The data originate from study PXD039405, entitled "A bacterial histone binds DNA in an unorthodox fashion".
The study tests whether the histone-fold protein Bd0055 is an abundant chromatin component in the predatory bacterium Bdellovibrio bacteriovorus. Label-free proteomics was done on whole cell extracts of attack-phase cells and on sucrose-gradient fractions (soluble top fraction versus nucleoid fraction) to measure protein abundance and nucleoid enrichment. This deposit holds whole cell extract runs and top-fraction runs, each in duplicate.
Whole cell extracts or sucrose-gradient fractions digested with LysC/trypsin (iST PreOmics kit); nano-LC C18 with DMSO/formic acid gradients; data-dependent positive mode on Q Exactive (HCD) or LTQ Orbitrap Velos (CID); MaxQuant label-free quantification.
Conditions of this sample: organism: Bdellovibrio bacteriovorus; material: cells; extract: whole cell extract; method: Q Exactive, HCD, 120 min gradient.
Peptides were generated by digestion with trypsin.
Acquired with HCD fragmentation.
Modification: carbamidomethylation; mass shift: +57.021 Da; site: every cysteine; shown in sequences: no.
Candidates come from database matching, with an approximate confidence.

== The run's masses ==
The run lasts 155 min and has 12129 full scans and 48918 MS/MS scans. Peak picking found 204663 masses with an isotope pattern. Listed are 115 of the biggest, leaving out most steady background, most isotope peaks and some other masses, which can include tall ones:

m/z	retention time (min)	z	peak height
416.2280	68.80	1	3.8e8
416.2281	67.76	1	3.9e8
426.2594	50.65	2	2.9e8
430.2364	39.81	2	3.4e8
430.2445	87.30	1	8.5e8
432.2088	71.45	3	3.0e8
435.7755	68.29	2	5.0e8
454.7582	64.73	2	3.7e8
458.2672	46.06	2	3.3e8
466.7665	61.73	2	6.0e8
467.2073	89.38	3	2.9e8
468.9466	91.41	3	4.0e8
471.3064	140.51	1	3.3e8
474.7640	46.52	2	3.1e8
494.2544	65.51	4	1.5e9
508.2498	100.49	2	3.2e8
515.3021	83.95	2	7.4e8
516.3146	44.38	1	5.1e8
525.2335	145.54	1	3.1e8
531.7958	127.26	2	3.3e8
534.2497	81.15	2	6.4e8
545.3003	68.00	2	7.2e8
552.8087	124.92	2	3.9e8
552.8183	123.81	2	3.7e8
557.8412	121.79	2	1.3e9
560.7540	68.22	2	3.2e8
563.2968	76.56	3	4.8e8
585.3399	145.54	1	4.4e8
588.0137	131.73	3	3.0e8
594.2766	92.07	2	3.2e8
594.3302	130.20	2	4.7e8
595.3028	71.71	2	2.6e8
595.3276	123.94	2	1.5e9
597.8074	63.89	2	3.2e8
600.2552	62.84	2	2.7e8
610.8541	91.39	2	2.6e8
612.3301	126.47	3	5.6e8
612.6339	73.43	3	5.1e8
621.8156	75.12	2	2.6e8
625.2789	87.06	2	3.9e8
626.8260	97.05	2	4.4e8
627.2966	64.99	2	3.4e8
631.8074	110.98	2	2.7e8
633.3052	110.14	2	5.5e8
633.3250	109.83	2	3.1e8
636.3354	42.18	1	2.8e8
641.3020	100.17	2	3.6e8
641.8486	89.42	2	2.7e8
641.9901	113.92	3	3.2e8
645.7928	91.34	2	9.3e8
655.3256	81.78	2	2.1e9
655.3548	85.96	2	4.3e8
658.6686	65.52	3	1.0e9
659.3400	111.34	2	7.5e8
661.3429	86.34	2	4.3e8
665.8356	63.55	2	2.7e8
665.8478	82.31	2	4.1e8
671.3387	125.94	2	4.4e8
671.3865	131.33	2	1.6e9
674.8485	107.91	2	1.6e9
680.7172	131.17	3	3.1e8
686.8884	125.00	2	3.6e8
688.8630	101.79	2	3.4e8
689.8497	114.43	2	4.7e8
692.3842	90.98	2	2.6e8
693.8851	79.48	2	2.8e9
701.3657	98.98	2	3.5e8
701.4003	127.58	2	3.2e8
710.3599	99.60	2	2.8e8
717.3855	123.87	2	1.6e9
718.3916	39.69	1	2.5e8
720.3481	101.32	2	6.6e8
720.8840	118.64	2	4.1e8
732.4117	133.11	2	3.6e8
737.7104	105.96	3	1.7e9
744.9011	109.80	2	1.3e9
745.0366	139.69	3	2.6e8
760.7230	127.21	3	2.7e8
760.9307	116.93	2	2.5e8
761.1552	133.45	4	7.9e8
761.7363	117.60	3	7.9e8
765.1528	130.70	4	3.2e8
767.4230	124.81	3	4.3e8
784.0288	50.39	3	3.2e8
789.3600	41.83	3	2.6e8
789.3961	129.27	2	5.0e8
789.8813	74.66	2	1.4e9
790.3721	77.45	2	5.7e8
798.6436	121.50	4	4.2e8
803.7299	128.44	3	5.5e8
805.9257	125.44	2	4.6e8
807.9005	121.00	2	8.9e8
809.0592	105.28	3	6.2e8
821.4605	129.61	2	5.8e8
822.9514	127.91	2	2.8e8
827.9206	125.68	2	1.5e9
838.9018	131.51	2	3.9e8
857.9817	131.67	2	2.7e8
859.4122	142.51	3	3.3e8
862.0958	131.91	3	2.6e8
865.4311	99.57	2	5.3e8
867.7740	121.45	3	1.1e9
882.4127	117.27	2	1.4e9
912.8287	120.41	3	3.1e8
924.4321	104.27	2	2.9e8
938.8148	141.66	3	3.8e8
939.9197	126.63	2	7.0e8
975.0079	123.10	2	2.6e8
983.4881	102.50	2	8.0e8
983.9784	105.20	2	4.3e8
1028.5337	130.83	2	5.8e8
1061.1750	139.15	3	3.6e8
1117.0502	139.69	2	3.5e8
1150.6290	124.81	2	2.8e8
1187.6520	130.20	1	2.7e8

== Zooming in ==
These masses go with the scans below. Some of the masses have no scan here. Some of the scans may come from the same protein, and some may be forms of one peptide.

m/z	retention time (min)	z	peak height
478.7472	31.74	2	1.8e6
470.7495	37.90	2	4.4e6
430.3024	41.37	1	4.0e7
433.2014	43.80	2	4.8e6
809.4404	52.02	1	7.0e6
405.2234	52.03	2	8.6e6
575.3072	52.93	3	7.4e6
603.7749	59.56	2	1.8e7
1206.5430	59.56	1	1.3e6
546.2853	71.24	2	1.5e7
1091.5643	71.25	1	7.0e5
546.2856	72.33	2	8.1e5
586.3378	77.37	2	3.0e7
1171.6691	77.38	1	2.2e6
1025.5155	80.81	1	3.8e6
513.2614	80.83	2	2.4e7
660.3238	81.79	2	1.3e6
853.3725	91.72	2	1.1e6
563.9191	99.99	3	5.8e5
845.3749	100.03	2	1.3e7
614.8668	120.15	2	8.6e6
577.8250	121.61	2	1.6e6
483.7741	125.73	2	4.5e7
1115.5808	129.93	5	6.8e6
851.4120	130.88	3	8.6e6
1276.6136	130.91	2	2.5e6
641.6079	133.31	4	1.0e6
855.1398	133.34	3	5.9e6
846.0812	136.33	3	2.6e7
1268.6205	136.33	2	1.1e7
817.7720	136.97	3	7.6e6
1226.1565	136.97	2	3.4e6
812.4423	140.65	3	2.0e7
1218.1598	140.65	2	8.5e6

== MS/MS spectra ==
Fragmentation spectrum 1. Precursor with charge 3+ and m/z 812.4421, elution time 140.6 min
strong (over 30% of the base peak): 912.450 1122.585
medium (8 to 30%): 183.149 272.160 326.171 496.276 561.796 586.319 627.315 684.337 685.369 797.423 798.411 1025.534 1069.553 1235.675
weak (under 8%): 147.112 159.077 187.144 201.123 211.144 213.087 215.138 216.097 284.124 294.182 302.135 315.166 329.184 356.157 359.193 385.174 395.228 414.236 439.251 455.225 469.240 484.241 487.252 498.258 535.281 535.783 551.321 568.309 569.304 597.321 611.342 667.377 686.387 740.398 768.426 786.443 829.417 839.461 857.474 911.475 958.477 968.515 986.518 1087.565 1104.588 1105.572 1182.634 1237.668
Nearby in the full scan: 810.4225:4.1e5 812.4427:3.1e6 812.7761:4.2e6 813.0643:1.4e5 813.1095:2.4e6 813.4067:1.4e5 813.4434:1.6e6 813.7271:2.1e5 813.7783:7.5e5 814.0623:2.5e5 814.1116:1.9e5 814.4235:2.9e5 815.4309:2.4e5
Annotation: y(1) 147.112 | b(2) 159.077 | int(LP-28) 183.149 | int(TL-28) 187.144 | int(IS) 201.123 | int(LP) 211.144 | int(TL) 215.138 | int(SQ) 216.097 | b(3) 272.160 | int(TAE-18) 284.124 | y(2) 294.182 | int(TAE) 302.135 | int(SQV) 315.166 | int(PID) 326.171 | int(ISQ) 329.184 | b(4) 359.193 | y(3) 395.228 | int(SQVV) 414.236 | b(5)-18 469.240 | b(5) 487.252 | y(4) 496.276 | y(10)^2 561.796 | b(6)-18 568.309 | b(6) 586.319 | y(5) 627.315 | b(7)-18 667.377 | y(6) 684.337 | b(8)-18 768.426 | b(8) 786.443 | y(7) 797.423 | b(9)-18 839.461 | b(9) 857.474 | y(8) 912.450 | b(10)-18 968.515 | b(10) 986.518 | y(9) 1025.534 | b(11)-18 1069.553 | b(11) 1087.565 | y(10)-18 1104.588 | y(10)-17 1105.572 | y(10) 1122.585 | b(12)-18 1182.634 | y(11) 1235.675
Interpretation: SAISQVVTAETLLPIDLGMTTFK [high, 99%]

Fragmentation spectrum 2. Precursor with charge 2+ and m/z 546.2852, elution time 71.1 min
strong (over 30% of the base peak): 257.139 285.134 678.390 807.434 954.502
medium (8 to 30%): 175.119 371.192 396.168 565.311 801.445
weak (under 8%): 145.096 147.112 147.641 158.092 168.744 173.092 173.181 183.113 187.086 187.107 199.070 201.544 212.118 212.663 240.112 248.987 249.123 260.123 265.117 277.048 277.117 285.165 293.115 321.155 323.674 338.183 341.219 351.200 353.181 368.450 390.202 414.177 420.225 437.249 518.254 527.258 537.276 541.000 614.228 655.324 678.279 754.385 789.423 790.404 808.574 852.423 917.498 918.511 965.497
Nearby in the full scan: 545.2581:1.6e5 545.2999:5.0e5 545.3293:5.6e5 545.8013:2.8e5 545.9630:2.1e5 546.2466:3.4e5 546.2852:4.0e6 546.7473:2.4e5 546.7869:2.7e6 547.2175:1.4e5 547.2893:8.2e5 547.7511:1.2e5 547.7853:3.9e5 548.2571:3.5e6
Annotation: y(1)-17 158.092 | y(1) 175.119 | int(FE-28) 249.123 | a(2) 257.139 | int(FE) 277.117 | b(2) 285.134 | y(2)-17 321.155 | y(2) 338.183 | int(LQV) 341.219 | int(ELQ-18) 353.181 | int(ELQ) 371.192 | int(FEL) 390.202 | b(3)-18 396.168 | b(3) 414.177 | y(3)-17 420.225 | y(3) 437.249 | b(4) 527.258 | precursor-18^2 537.276 | y(4) 565.311 | b(5) 655.324 | y(5) 678.390 | b(6) 754.385 | y(6)-18 789.423 | y(6)-17 790.404 | y(6) 807.434 | y(7) 954.502
Interpretation: HFELQVYR [high, 99%]

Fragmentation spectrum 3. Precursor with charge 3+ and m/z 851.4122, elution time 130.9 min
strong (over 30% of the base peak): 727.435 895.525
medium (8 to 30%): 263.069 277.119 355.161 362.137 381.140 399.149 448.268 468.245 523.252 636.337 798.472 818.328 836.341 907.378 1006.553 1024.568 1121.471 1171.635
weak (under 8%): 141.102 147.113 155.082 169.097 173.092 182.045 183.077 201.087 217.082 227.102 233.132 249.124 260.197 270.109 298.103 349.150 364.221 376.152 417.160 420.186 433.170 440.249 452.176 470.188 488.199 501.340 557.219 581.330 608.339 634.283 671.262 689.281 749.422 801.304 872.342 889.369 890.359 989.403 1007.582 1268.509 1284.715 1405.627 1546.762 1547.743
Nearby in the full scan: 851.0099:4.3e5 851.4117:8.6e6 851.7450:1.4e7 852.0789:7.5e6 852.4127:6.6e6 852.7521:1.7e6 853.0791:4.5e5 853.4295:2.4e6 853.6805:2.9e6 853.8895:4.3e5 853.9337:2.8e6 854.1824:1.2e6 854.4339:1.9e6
Annotation: int(PA-28) 141.102 | y(1) 147.113 | int(PA) 169.097 | a(2) 173.092 | b(2)-18 183.077 | b(2) 201.087 | int(DT) 217.082 | int(EP) 227.102 | int(FE-28) 249.124 | y(2) 260.197 | int(DM(+15.99)) 263.069 | int(FE) 277.119 | b(3)-18 298.103 | int(SNF) 349.150 | int(PEQ) 355.161 | int(VDM(+15.99)) 362.137 | y(6)^2 364.221 | int(DM(+15.99)I) 376.152 | b(4)-18 399.149 | b(4) 417.160 | int(ASNF) 420.186 | y(8)^2 448.268 | int(PEQI) 468.245 | b(5)-18 470.188 | b(5) 488.199 | y(4) 501.340 | int(PAPEQ) 523.252 | b(6)-18 557.219 | int(PEQII) 581.330 | int(PAPEQI) 636.337 | b(7)-18 671.262 | y(6) 727.435 | y(7) 798.472 | b(8)-18 818.328 | b(8) 836.341 | b(9)-18 889.369 | b(9)-17 890.359 | y(8) 895.525 | b(9) 907.378 | y(9)-18 1006.553 | y(9) 1024.568 | b(11) 1121.471 | y(10) 1171.635 | b(12) 1268.509 | y(11) 1284.715
Interpretation: EADTASNFAVDM(+15.99)IFEPAPEQIIK [high, 99%]

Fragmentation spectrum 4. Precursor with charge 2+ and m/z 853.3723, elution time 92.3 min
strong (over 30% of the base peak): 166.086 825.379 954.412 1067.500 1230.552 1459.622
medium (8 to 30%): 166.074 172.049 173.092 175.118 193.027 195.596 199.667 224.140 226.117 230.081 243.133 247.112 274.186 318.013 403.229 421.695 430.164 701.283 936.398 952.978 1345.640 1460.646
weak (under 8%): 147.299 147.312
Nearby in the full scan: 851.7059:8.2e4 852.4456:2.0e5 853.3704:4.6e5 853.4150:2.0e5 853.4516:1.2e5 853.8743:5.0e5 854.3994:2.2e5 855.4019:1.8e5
Annotation: y(1) 175.118 | int(LE) 243.133 | b(2) 247.112 | y(2) 274.186 | y(3) 403.229 | y(7) 825.379 | y(8)-18 936.398 | y(8) 954.412 | y(9) 1067.500 | y(10) 1230.552 | y(12) 1459.622
Interpretation: VM(+15.99)NDYLEGSYDEVR [high, 99%]

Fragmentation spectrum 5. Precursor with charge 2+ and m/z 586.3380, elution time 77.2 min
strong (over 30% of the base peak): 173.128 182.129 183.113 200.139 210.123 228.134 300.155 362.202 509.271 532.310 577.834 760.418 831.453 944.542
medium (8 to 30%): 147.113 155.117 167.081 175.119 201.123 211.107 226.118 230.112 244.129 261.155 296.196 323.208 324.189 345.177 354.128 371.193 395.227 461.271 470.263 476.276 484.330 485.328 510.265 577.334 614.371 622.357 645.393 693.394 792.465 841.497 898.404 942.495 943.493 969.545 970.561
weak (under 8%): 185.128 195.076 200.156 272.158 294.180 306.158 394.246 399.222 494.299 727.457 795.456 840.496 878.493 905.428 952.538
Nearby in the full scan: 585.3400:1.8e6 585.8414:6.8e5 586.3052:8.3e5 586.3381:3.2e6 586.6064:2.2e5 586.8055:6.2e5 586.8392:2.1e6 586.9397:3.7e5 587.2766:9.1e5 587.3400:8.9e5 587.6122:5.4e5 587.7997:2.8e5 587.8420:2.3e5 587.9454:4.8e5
Annotation: y(1) 147.113 | int(VT-28) 173.128 | int(VT-18) 183.113 | int(IA) 185.128 | a(2) 200.139 | int(VT) 201.123 | b(2)-18 210.123 | b(2)-17 211.107 | b(2) 228.134 | y(2)-17 244.129 | y(2) 261.155 | int(AVT) 272.158 | int(IAD) 300.155 | b(3)-18 323.208 | b(3)-17 324.189 | y(3)-17 345.177 | y(3) 362.202 | int(ADIA) 371.193 | b(4)-18 394.246 | b(4)-17 395.227 | int(VIAD) 399.222 | y(4) 461.271 | b(5)-18 509.271 | y(5) 532.310 | precursor-18^2 577.334 | b(6)-18 622.357 | y(6) 645.393 | b(7)-18 693.394 | y(7) 760.418 | b(8)-18 792.465 | y(8) 831.453 | y(9) 944.542
Interpretation: QVIADIAVTNK [high, 99%]

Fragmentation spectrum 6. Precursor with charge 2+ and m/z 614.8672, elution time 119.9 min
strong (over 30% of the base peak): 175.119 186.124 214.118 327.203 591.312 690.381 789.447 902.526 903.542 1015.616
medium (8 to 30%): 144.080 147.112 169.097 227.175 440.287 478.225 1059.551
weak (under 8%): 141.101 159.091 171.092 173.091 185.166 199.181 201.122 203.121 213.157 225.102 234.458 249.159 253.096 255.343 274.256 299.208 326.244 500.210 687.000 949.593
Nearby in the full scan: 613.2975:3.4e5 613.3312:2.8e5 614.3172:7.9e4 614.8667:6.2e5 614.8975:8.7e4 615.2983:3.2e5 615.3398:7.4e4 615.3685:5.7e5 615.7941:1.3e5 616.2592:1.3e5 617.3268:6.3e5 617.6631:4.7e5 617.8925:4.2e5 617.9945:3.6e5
Annotation: y(1) 175.119 | a(2) 186.124 | int(LL-28) 199.181 | b(2) 214.118 | int(LL) 227.175 | a(3) 299.208 | int(VLL) 326.244 | b(3) 327.203 | b(4) 440.287 | y(4) 478.225 | y(5) 591.312 | y(6) 690.381 | y(7) 789.447 | y(8) 902.526 | y(9) 1015.616
Interpretation: NVLLVVITSDR [high, 99%]

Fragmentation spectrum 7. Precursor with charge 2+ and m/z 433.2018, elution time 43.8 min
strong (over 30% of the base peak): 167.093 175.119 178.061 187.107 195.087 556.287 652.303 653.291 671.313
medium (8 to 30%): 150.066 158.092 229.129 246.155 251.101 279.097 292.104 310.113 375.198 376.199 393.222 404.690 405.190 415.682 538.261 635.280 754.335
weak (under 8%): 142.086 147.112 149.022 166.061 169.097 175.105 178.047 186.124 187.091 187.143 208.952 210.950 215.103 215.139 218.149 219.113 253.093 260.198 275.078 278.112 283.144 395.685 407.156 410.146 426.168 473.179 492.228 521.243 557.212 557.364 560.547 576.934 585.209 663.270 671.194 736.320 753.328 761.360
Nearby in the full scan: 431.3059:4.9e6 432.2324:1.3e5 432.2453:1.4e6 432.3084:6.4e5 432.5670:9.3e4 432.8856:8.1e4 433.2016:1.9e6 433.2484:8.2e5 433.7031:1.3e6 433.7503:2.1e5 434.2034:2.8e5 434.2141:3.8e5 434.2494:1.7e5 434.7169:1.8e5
Annotation: y(1)-17 158.092 | a(2) 167.093 | y(1) 175.119 | b(2) 195.087 | int(FA) 219.113 | y(2)-17 229.129 | y(2) 246.155 | int(DY-28) 251.101 | int(HD) 253.093 | int(DY) 279.097 | b(3)-18 292.104 | b(3) 310.113 | y(3)-17 376.199 | y(3) 393.222 | y(6)-18^2 395.685 | y(6)^2 404.690 | int(DYF) 426.168 | b(4) 473.179 | y(4) 556.287 | y(5) 671.313
Interpretation: GHDYFAR [high, 99%]

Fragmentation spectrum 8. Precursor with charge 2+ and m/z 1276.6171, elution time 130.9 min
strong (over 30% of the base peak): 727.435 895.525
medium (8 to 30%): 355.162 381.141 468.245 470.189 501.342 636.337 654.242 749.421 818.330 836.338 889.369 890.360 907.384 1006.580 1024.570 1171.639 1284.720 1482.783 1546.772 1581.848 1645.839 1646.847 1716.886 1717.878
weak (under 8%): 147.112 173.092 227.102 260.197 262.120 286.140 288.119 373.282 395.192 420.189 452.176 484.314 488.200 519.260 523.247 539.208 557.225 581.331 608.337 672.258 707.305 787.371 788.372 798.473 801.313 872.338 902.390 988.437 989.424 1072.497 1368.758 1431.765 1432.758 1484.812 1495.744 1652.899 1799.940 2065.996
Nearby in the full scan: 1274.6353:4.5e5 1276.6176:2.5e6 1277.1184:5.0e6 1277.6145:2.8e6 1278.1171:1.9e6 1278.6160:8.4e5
Same neutral mass as scan 3, in a different charge state and at about the same time. Recurring here: scan 3's y(2), y(4), y(6), y(7), y(8), y(9), y(10) and y(11).
Annotation: y(1) 147.112 | a(2) 173.092 | int(EP) 227.102 | y(2) 260.197 | int(NF) 262.120 | int(AVD) 286.140 | a(3) 288.119 | int(PEQ) 355.162 | y(3) 373.282 | int(EPAP) 395.192 | int(ASNF) 420.189 | int(PEQI) 468.245 | b(5)-18 470.189 | y(4)-17 484.314 | b(5) 488.200 | y(4) 501.342 | int(PAPEQ) 523.247 | b(6)-18 557.225 | int(PEQII) 581.331 | int(PAPEQI) 636.337 | y(6) 727.435 | y(7) 798.473 | b(8)-18 818.330 | b(8) 836.338 | b(9)-18 889.369 | b(9)-17 890.360 | y(8) 895.525 | b(9) 907.384 | b(10)-18 988.437 | b(10)-17 989.424 | y(9) 1024.570 | y(10) 1171.639 | y(11) 1284.720 | y(12) 1431.765 | y(13)-64 1482.783 | y(13) 1546.772 | y(14)-64 1581.848 | y(14) 1645.839 | y(14) iso1 1646.847 | y(15)-64 1652.899 | y(15) 1716.886 | y(15) iso1 1717.878
Interpretation: EADTASNFAVDM(+15.99)IFEPAPEQIIK [high, 99%]

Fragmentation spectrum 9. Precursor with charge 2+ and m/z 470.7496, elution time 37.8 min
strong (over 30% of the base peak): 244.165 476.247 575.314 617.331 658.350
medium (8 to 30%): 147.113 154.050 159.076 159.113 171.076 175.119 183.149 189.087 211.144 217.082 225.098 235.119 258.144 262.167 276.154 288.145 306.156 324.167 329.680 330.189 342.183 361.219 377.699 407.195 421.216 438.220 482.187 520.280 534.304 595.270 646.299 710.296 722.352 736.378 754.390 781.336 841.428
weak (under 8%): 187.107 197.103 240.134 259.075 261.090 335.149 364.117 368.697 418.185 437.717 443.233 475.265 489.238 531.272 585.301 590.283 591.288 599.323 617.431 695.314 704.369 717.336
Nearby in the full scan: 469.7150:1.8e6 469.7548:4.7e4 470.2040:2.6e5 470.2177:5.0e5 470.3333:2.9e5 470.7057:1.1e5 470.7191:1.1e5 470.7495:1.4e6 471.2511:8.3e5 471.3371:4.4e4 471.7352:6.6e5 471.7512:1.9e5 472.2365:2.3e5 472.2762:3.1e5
Annotation: y(1) 147.113 | a(2) 159.113 | b(2) 187.107 | y(2)-18 258.144 | y(2) 276.154 | b(3)-18 306.156 | b(3) 324.167 | int(PLM) 342.183 | y(6)-18^2 368.697 | y(6)^2 377.699 | y(3) 407.195 | b(4) 421.216 | y(4) 520.280 | b(5) 534.304 | y(5)-18 599.323 | y(5) 617.331 | y(6)-18 736.378 | y(6) 754.390 | y(7) 841.428
Interpretation: VSHPLMEK [high, 99%]
Looks chimeric with: SEM(+15.99)VDSVR (2+), giving y(1) 175.119 | b(2) 217.082 | y(3) 361.219 | b(3) 364.117 | y(4) 476.247 | y(5) 575.314 | y(6) 722.352

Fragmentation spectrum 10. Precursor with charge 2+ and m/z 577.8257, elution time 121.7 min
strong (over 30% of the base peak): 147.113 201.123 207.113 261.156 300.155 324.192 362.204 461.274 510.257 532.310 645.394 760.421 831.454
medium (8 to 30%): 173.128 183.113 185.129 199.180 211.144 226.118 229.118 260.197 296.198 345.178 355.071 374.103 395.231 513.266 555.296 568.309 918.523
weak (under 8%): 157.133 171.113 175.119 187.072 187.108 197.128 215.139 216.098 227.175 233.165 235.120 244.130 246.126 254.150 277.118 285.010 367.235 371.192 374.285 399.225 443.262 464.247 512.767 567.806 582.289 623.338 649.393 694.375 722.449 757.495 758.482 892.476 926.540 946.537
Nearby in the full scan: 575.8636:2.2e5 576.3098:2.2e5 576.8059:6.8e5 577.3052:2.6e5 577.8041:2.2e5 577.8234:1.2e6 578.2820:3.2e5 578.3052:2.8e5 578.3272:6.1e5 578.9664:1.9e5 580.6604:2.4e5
Compared with scan 5, this peptide measures about 17.02 Da lighter. Shared peaks include that scan's y(1), y(2), y(3), y(4), y(5), y(6), y(7) and y(8).
Annotation: y(1) 147.113 | int(IA-28) 157.133 | int(AV) 171.113 | int(VT-28) 173.128 | a(2) 183.113 | int(IA) 185.129 | int(AD) 187.072 | int(VT) 201.123 | int(TN) 216.098 | int(DI) 229.118 | y(2)-17 244.130 | y(2) 261.156 | a(3) 296.198 | int(IAD) 300.155 | b(3) 324.192 | y(3)-17 345.178 | y(3) 362.204 | a(4) 367.235 | int(ADIA) 371.192 | b(4) 395.231 | int(VIAD) 399.225 | y(4)-18 443.262 | y(4) 461.274 | b(5) 510.257 | y(5) 532.310 | b(6) 623.338 | y(6) 645.394 | b(7) 694.375 | y(7) 760.421 | y(8) 831.454 | y(9)-18 926.540
Interpretation: (-17.03)-QVIADIAVTNK [high, 99%]

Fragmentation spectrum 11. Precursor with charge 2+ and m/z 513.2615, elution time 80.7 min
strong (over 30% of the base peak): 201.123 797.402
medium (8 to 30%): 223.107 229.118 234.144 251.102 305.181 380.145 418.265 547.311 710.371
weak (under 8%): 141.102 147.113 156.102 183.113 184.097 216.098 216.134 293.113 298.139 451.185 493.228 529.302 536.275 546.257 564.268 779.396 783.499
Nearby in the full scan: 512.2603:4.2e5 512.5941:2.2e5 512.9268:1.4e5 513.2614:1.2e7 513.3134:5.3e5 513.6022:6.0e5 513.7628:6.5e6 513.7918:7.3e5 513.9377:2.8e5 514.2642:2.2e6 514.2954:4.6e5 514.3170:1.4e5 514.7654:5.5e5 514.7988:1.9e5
Annotation: y(1) 147.113 | a(2) 201.123 | y(2)-18 216.134 | int(SY-28) 223.107 | b(2) 229.118 | y(2) 234.144 | int(SY) 251.102 | int(YE) 293.113 | b(3)-18 298.139 | y(3) 305.181 | int(SYE) 380.145 | y(4) 418.265 | int(ISYE) 493.228 | y(5)-18 529.302 | y(5) 547.311 | y(6) 710.371 | y(7)-18 779.396 | y(7) 797.402
Interpretation: DISYELASK [high, 99%]

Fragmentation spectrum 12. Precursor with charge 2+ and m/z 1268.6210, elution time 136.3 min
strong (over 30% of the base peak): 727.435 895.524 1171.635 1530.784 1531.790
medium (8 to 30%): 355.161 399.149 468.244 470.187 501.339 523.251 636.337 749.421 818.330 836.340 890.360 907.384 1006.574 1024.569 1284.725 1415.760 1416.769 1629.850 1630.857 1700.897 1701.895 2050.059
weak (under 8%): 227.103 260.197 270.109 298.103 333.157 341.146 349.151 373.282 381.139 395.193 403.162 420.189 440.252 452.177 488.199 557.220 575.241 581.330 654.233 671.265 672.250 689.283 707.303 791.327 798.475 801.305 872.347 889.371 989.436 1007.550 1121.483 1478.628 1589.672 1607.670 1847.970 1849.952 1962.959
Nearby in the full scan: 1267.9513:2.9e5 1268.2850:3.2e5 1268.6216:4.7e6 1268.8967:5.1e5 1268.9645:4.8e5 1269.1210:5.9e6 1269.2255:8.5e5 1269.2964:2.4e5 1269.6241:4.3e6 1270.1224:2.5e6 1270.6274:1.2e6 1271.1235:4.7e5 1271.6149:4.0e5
Relative to scan 3, this peptide measures about 15.99 Da lighter. Recurring here: that scan's y(2), y(4), y(6), y(7), y(8), y(9), y(10) and y(11).
Annotation: int(EP) 227.103 | y(2) 260.197 | b(3)-18 298.103 | int(NFA) 333.157 | int(SNF) 349.151 | int(PEQ) 355.161 | y(3) 373.282 | int(EPAP) 395.193 | b(4)-18 399.149 | int(ASNF) 420.189 | int(PEQI) 468.244 | b(5)-18 470.187 | b(5) 488.199 | y(4) 501.339 | int(PAPEQ) 523.251 | b(6)-18 557.220 | b(6) 575.241 | int(PEQII) 581.330 | int(PAPEQI) 636.337 | b(7)-18 671.265 | b(7)-17 672.250 | b(7) 689.283 | y(6) 727.435 | y(7) 798.475 | b(8)-18 818.330 | b(8) 836.340 | b(9)-18 889.371 | b(9)-17 890.360 | y(8) 895.524 | b(9) 907.384 | b(10)-17 989.436 | y(9)-18 1006.574 | y(9)-17 1007.550 | y(9) 1024.569 | b(11) 1121.483 | y(10) 1171.635 | y(11) 1284.725 | y(12) 1415.760 | y(12) iso1 1416.769 | y(13) 1530.784 | y(13) iso1 1531.790 | y(14) 1629.850 | y(14) iso1 1630.857 | y(15) 1700.897 | y(15) iso1 1701.895 | y(16) 1847.970
Interpretation: EADTASNFAVDMIFEPAPEQIIK [high, 99%]

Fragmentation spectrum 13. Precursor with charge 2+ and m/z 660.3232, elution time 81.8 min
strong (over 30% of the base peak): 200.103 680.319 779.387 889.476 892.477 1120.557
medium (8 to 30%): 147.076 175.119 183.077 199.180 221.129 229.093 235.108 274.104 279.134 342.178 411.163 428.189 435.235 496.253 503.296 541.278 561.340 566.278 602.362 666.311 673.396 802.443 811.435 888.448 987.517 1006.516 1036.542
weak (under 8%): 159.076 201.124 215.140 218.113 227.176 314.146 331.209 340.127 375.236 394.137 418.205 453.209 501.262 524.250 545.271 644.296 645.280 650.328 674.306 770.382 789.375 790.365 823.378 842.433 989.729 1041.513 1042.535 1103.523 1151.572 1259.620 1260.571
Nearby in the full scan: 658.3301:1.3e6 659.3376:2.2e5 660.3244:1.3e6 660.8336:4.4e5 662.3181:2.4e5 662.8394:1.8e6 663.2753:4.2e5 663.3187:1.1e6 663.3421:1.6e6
Annotation: b(2)-17 183.077 | b(2) 200.103 | int(NN) 229.093 | y(2) 279.134 | b(3) 314.146 | int(NNI) 342.178 | b(4)-17 411.163 | y(3)-17 418.205 | b(4) 428.189 | y(3) 435.235 | int(VNMR) 501.262 | b(5)-17 524.250 | b(5) 541.278 | y(4) 566.278 | y(5) 680.319 | y(6) 779.387 | y(7) 892.477 | y(8) 1006.516 | y(9)-17 1103.523 | y(9) 1120.557
Interpretation: AQNNIVNMRPY [fairly high, 90%]

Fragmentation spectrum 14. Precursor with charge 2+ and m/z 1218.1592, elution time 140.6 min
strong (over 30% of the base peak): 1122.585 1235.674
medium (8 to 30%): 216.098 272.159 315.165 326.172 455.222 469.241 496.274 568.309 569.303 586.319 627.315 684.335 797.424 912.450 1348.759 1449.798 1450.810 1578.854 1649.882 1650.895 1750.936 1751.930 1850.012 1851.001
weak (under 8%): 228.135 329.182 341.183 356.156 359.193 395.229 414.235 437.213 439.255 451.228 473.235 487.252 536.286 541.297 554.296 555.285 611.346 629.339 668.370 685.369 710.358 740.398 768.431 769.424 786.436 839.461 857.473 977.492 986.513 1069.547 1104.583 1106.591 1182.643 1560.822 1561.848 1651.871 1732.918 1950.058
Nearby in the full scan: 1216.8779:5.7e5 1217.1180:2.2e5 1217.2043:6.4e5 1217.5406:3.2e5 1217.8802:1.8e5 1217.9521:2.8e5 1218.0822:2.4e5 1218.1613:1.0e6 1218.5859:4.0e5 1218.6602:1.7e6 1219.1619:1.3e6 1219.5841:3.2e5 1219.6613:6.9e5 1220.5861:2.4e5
The same neutral mass as scan 1, in a different charge state and at about the same time. The peaks in common include scan 1's y(3), y(4), y(5), y(6), y(7), y(8), y(10) and y(11).
Annotation: int(SQ) 216.098 | int(QV) 228.135 | b(3) 272.159 | int(SQV) 315.165 | int(PID) 326.172 | int(ISQ) 329.182 | b(4)-18 341.183 | b(4) 359.193 | y(3) 395.229 | int(SQVV) 414.235 | int(LPID) 439.255 | b(5)-18 469.241 | b(5) 487.252 | y(4) 496.274 | b(6)-18 568.309 | b(6) 586.319 | y(5) 627.315 | b(7)-17 668.370 | y(6) 684.335 | b(8)-18 768.431 | b(8) 786.436 | y(7) 797.424 | b(9)-18 839.461 | b(9) 857.473 | y(8) 912.450 | b(10) 986.513 | b(11)-18 1069.547 | y(10)-18 1104.583 | y(10) 1122.585 | b(12)-18 1182.643 | y(11) 1235.674 | y(12) 1348.759 | y(13) 1449.798 | y(13) iso1 1450.810 | y(14)-18 1560.822 | y(14) 1578.854 | y(15) 1649.882 | y(15) iso1 1650.895 | y(16)-18 1732.918 | y(16) 1750.936 | y(16) iso1 1751.930 | y(17) 1850.012 | y(17) iso1 1851.001
Interpretation: SAISQVVTAETLLPIDLGMTTFK [high, 99%]

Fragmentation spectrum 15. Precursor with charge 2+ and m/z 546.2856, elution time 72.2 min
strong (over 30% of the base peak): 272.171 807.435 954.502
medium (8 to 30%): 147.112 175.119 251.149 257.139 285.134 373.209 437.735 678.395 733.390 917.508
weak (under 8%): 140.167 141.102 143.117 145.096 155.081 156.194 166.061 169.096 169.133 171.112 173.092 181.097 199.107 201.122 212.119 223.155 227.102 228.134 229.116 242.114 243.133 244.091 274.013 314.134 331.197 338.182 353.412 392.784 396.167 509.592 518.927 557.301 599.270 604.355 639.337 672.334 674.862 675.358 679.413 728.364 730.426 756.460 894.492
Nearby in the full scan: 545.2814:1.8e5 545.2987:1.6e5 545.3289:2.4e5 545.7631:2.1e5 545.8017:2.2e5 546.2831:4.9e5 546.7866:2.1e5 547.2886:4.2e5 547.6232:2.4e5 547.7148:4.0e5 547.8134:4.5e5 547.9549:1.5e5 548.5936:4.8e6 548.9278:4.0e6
Same precursor as scan 2. Shared peaks include that scan's b(2), y(1), y(2), y(5), y(6) and y(7).
Annotation: y(1) 175.119 | a(2) 257.139 | b(2) 285.134 | y(2) 338.182 | b(3)-18 396.167 | y(5) 678.395 | y(6) 807.435 | y(7) 954.502
Interpretation: HFELQVYR [high, 99%]

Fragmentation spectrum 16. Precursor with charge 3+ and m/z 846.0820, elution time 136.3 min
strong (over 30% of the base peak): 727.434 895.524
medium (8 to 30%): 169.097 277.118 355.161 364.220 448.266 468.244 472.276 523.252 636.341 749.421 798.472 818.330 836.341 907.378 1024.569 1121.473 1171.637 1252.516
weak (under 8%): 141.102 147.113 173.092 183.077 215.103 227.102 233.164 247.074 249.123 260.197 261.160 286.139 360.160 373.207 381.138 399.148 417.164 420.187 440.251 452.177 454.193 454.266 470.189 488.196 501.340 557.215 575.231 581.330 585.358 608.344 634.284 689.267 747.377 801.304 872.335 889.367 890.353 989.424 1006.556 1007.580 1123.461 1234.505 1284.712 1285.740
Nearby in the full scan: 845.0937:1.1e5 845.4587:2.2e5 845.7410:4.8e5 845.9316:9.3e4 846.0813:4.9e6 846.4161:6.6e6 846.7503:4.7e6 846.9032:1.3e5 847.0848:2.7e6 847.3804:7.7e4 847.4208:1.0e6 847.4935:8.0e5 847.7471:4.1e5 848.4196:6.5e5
The same neutral mass as scan 12, at another charge and at about the same time. Shared peaks include scan 12's y(2), y(4), y(6), y(7), y(8), y(9), y(10) and y(11).
Annotation: int(PA-28) 141.102 | y(1) 147.113 | int(PA) 169.097 | a(2) 173.092 | b(2)-18 183.077 | int(VD) 215.103 | int(EP) 227.102 | int(IF-28) 233.164 | int(DM) 247.074 | int(FE-28) 249.123 | y(2) 260.197 | int(IF) 261.160 | int(FE) 277.118 | int(AVD) 286.139 | int(PEQ) 355.161 | int(DMI) 360.160 | y(6)^2 364.220 | b(4)-18 399.148 | b(4) 417.164 | int(ASNF) 420.187 | y(8)^2 448.266 | int(PEQI) 468.244 | b(5)-18 470.189 | b(5) 488.196 | y(4) 501.340 | int(PAPEQ) 523.252 | b(6)-18 557.215 | b(6) 575.231 | int(PEQII) 581.330 | b(7) 689.267 | y(6) 727.434 | y(7) 798.472 | b(8)-18 818.330 | b(8) 836.341 | b(9)-18 889.367 | b(9)-17 890.353 | y(8) 895.524 | b(9) 907.378 | b(10)-17 989.424 | y(9)-18 1006.556 | y(9) 1024.569 | b(11) 1121.473 | y(10) 1171.637 | b(12)-18 1234.505 | b(12) 1252.516 | y(11) 1284.712
Interpretation: EADTASNFAVDMIFEPAPEQIIK [high, 99%]

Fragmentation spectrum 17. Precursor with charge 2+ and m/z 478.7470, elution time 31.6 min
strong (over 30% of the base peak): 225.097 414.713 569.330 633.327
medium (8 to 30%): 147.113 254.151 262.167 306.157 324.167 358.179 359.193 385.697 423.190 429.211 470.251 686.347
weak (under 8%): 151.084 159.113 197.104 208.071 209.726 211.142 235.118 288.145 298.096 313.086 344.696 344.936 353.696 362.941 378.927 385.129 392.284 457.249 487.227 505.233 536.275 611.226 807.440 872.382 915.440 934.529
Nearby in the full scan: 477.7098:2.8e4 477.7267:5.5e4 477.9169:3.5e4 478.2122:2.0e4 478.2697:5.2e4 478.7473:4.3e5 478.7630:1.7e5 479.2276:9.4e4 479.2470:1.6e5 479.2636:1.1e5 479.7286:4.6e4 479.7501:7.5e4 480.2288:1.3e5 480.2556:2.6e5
Relative to scan 9, this peptide measures about 15.99 Da heavier. The peaks in common include that scan's b(3) and y(1). Moved by the same mass, divided by the ion's charge: scan 9's y(3) to 423.190, y(4) to 536.275, y(5) to 633.327, y(6)^2 to 385.697.
Annotation: y(1) 147.113 | a(2) 159.113 | b(3)-18 306.157 | b(3) 324.167 | y(6)-64^2 353.696 | int(PLM(+15.99)) 358.179 | y(3)-64 359.193 | y(6)^2 385.697 | y(3) 423.190 | y(7)^2 429.211 | y(4) 536.275 | y(5)-64 569.330 | y(5) 633.327
Interpretation: VSHPLM(+15.99)EK [high, 99%]

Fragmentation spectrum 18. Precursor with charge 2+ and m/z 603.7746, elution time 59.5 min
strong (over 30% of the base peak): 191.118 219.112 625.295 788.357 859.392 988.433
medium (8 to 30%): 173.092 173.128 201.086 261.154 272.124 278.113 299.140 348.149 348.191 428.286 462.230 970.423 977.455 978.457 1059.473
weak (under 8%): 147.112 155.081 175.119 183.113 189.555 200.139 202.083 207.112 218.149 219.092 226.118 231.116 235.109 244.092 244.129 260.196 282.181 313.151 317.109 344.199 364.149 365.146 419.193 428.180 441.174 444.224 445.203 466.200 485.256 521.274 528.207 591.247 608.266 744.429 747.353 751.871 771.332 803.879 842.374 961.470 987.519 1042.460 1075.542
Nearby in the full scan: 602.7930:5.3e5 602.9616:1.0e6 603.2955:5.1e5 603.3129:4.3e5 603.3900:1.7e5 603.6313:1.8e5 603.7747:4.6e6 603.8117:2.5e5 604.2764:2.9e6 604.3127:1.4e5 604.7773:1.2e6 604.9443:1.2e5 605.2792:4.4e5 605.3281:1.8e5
Annotation: y(1) 147.112 | int(AE-28) 173.092 | a(2) 191.118 | int(AE) 201.086 | int(NS) 202.083 | int(AY-28) 207.112 | b(2) 219.112 | int(AY) 235.109 | y(2)-17 244.129 | y(2) 261.154 | int(AEA) 272.124 | int(YN) 278.113 | y(5)^2 313.151 | y(3) 348.191 | int(EAY) 364.149 | int(YNS) 365.146 | b(4) 419.193 | int(YYN) 441.174 | y(4)-18 444.224 | y(4)-17 445.203 | y(4) 462.230 | int(YYNS) 528.207 | y(5)-17 608.266 | y(5) 625.295 | y(6)-17 771.332 | y(6) 788.357 | y(7)-17 842.374 | y(7) 859.392 | y(8)-18 970.423 | y(8) 988.433 | y(9)-17 1042.460 | y(9) 1059.473
Interpretation: FAEAYYNSNK [high, 99%]

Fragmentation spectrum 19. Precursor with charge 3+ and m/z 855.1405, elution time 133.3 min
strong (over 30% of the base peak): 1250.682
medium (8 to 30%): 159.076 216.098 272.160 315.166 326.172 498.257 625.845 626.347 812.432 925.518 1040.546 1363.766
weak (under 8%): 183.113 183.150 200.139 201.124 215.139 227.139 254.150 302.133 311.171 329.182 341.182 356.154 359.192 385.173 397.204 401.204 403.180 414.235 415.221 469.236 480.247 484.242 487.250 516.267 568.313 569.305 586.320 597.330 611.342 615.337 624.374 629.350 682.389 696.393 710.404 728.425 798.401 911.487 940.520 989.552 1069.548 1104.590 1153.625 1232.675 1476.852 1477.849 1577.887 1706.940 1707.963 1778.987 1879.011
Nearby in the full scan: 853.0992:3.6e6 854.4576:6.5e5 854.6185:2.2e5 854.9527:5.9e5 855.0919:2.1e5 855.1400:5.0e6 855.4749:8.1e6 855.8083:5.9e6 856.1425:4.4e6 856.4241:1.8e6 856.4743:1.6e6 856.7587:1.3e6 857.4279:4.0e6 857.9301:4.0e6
Against scan 1, the neutral mass is about 128.10 Da heavier. Shared peaks include scan 1's b(2), b(3), b(4), b(5) and b(6). Moved by the same mass: that scan's y(4) to 624.374 (y(5) here), y(6) to 812.432 (y(7) here), y(7) to 925.518 (y(8) here), y(8) to 1040.546 (y(9) here), y(9) to 1153.625 (y(10) here).
Annotation: b(2) 159.076 | int(IS-18) 183.113 | int(IS) 201.124 | int(TL) 215.139 | int(SQ) 216.098 | b(3)-18 254.150 | b(3) 272.160 | int(TAE) 302.133 | int(ISQ-18) 311.171 | int(SQV) 315.166 | int(PID) 326.172 | int(ISQ) 329.182 | b(4)-18 341.182 | b(4) 359.192 | int(VTAE) 401.204 | int(TAET) 403.180 | int(SQVV) 414.235 | int(AETL) 415.221 | b(5)-18 469.236 | b(5) 487.250 | b(6)-18 568.313 | b(6) 586.320 | y(5) 624.374 | y(11)^2 625.845 | y(11)^2 iso1 626.347 | y(12)^2 682.389 | y(7) 812.432 | y(8) 925.518 | y(18)^2 989.552 | y(9) 1040.546 | b(11)-18 1069.548 | y(10) 1153.625 | y(11)-18 1232.675 | y(11) 1250.682 | y(12) 1363.766 | y(13) 1476.852 | y(13) iso1 1477.849 | y(14) 1577.887 | y(15) 1706.940 | y(17) 1879.011
Interpretation: SAISQVVTAETLLPIDLGMTTFKK [high, 99%]

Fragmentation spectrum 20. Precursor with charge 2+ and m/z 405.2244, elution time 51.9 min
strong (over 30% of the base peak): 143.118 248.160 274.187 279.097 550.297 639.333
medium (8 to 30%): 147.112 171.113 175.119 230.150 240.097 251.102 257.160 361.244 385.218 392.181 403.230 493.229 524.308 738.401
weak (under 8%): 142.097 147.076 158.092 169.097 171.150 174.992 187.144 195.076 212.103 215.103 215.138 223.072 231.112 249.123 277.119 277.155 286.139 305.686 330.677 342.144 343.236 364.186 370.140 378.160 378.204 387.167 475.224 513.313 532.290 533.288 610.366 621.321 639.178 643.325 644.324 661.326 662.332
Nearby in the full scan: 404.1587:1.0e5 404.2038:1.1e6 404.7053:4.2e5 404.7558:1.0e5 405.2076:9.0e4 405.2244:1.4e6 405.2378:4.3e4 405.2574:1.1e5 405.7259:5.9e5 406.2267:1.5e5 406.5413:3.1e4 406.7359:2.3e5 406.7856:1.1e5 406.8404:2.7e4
Annotation: a(2) 143.118 | y(1) 147.112 | b(2) 171.113 | int(IT-28) 187.144 | int(VD) 215.103 | int(IT) 215.138 | y(2)-18 230.150 | y(2) 248.160 | int(DY-28) 251.102 | int(YI) 277.155 | int(DY) 279.097 | b(3) 286.139 | y(3)-18 343.236 | y(3) 361.244 | int(YIT) 378.204 | int(DYI) 392.181 | int(DYIT) 493.229 | y(4) 524.308 | y(5)-18 621.321 | y(5) 639.333 | y(6) 738.401
Interpretation: AVDYITK [high, 99%]

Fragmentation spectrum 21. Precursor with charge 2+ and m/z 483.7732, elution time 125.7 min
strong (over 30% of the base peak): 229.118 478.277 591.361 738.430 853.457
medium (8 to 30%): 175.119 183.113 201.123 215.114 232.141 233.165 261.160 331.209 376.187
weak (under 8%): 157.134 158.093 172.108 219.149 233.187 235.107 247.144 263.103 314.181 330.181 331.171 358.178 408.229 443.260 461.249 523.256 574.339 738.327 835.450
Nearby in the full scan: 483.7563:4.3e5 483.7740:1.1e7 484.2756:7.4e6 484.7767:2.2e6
Annotation: y(1)-17 158.093 | y(1) 175.119 | a(2) 201.123 | y(2)-17 215.114 | int(FV-28) 219.149 | b(2) 229.118 | y(2) 232.141 | int(FL-28) 233.165 | int(DF-28) 235.107 | int(FV) 247.144 | int(FL) 261.160 | int(DF) 263.103 | y(3)-17 314.181 | y(3) 331.209 | b(3)-18 358.178 | b(3) 376.187 | int(FLF) 408.229 | y(4)-17 461.249 | y(4) 478.277 | int(DFLF) 523.256 | y(5)-17 574.339 | y(5) 591.361 | y(6) 738.430 | y(7)-18 835.450 | y(7) 853.457
Interpretation: IDFLFVGR [medium, 70%]; IDFIFVGR [very low, 25%]
Mass alone cannot separate the I and L versions.

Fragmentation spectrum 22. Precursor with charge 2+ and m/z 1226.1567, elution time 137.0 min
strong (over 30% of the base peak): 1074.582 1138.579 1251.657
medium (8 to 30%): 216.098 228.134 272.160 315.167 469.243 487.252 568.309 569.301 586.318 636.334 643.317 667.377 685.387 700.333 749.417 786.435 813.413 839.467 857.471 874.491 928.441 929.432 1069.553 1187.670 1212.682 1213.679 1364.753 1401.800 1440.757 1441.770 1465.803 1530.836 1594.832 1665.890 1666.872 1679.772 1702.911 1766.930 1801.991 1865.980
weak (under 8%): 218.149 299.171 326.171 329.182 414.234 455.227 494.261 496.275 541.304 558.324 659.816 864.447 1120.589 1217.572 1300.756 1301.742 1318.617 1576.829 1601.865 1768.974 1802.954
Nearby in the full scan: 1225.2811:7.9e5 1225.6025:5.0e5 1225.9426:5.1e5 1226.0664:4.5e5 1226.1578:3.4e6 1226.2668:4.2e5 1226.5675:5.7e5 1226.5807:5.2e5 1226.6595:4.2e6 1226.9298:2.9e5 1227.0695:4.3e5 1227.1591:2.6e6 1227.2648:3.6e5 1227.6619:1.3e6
Relative to scan 1, this peptide measures about 15.99 Da heavier. The peaks in common include scan 1's b(3), b(5), b(6), b(8), b(9) and y(4). Moved by the same mass: that scan's y(5) to 643.317, y(6) to 700.333, y(7) to 813.413, y(8) to 928.441, y(10) to 1138.579.
Annotation: int(SQ) 216.098 | int(QV) 228.134 | b(3) 272.160 | int(SQV) 315.167 | int(PID) 326.171 | int(ISQ) 329.182 | int(SQVV) 414.234 | b(5)-18 469.243 | b(5) 487.252 | y(4) 496.275 | a(6) 558.324 | b(6)-18 568.309 | b(6)-17 569.301 | b(6) 586.318 | y(6)-64 636.334 | y(5) 643.317 | b(7)-18 667.377 | b(7) 685.387 | y(6) 700.333 | y(7)-64 749.417 | b(8) 786.435 | y(7) 813.413 | b(9)-18 839.467 | b(9) 857.471 | y(8)-64 864.447 | y(8) 928.441 | b(11)-18 1069.553 | y(10)-64 1074.582 | y(10)-18 1120.589 | y(10) 1138.579 | y(11)-64 1187.670 | y(11) 1251.657 | y(12)-64 1300.756 | y(12) 1364.753 | y(13)-64 1401.800 | y(13) 1465.803 | y(14)-64 1530.836 | y(14)-18 1576.829 | y(14) 1594.832 | y(15) 1665.890 | y(16) 1766.930 | y(17)-64 1801.991 | y(17) 1865.980
Interpretation: SAISQVVTAETLLPIDLGM(+15.99)TTFK [high, 99%]

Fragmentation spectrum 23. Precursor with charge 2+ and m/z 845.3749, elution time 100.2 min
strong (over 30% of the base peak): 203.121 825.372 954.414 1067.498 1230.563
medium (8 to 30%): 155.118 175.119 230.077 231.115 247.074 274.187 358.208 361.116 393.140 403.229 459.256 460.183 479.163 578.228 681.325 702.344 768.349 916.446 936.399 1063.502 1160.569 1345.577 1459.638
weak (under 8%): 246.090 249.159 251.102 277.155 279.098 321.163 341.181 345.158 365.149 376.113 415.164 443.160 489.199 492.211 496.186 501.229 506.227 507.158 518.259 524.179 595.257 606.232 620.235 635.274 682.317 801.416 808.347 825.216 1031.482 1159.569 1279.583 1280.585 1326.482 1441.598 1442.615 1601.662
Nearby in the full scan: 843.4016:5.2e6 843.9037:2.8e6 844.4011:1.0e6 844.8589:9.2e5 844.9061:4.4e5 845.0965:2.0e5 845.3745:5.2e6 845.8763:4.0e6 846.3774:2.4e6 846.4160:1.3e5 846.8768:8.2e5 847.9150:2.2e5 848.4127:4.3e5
Compared with scan 4, this peptide measures about 15.99 Da lighter. The peaks in common include scan 4's y(1), y(2), y(3), y(7), y(8), y(9), y(10) and y(12). Shifted by that mass: scan 4's b(2) to 231.115.
Annotation: y(1) 175.119 | a(2) 203.121 | int(ND) 230.077 | b(2) 231.115 | int(MN) 246.090 | int(YL-28) 249.159 | int(SY) 251.102 | y(2) 274.187 | int(YL) 277.155 | int(DY) 279.098 | b(3) 345.158 | int(MND) 361.116 | int(NDY) 393.140 | y(3) 403.229 | b(4)-17 443.160 | b(4) 460.183 | y(4)-17 501.229 | int(NDYL) 506.227 | y(4) 518.259 | int(MNDY) 524.179 | y(5) 681.325 | y(6) 768.349 | y(7)-17 808.347 | y(7) 825.372 | y(8)-18 936.399 | y(8) 954.414 | y(9) 1067.498 | y(10) 1230.563 | y(11) 1345.577 | y(12)-17 1442.615 | y(12) 1459.638
Interpretation: VMNDYLEGSYDEVR [high, 99%]
Looks chimeric with: MDYSEFDVGGETPNK (2+), giving b(2) 247.074 | y(3) 358.208 | y(4) 459.256 | y(7) 702.344 | y(10) 1063.502 | y(12) 1279.583

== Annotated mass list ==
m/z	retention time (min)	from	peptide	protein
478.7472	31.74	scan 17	VSHPLM(+15.99)EK	atpG
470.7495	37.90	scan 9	VSHPLMEK	atpG
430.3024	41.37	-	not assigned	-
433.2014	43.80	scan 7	GHDYFAR	atpG
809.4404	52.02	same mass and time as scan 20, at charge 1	AVDYITK	atpG
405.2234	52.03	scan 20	AVDYITK	atpG
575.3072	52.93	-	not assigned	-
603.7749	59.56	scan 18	FAEAYYNSNK	atpG
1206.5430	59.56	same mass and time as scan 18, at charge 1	FAEAYYNSNK	atpG
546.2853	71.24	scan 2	HFELQVYR	atpG
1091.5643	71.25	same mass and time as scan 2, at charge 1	HFELQVYR	atpG
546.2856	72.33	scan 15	HFELQVYR	atpG
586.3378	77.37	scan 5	QVIADIAVTNK	atpG
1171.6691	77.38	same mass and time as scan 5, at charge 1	QVIADIAVTNK	atpG
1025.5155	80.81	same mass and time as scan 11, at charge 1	DISYELASK	atpG
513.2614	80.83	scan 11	DISYELASK	atpG
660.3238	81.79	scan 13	AQNNIVNMRPY	atpG
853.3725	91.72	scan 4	VM(+15.99)NDYLEGSYDEVR	atpG
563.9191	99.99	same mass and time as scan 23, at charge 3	VMNDYLEGSYDEVR	atpG
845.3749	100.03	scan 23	VMNDYLEGSYDEVR	atpG
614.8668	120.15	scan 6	NVLLVVITSDR	atpG
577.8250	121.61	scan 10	(-17.03)-QVIADIAVTNK	atpG
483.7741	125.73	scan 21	IDFLFVGR (I or L uncertain)	atpG
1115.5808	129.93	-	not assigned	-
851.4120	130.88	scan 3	EADTASNFAVDM(+15.99)IFEPAPEQIIK	atpG
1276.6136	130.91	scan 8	EADTASNFAVDM(+15.99)IFEPAPEQIIK	atpG
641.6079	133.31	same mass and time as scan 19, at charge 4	SAISQVVTAETLLPIDLGMTTFKK	atpG
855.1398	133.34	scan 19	SAISQVVTAETLLPIDLGMTTFKK	atpG
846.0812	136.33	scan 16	EADTASNFAVDMIFEPAPEQIIK	atpG
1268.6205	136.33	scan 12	EADTASNFAVDMIFEPAPEQIIK	atpG
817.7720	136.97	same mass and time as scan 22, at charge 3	SAISQVVTAETLLPIDLGM(+15.99)TTFK	atpG
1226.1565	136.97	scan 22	SAISQVVTAETLLPIDLGM(+15.99)TTFK	atpG
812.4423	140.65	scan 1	SAISQVVTAETLLPIDLGMTTFK	atpG
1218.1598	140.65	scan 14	SAISQVVTAETLLPIDLGMTTFK	atpG

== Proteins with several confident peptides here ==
- Scans 1, 2, 3, 4, 5, 6, 7, 8, 9, 10, 11, 12, 13, 14, 15, 16, 17, 18, 19, 20, 21, 22 and 23: 14 peptides of ATP synthase gamma chain (atpG, Q6MGM6). These scans cover residues 35-45, 51-69, 75-85, 98-107, 113-120, 122-128, 133-139, 143-151, 156-169, 177-223 and 229-236 of its 295 residues.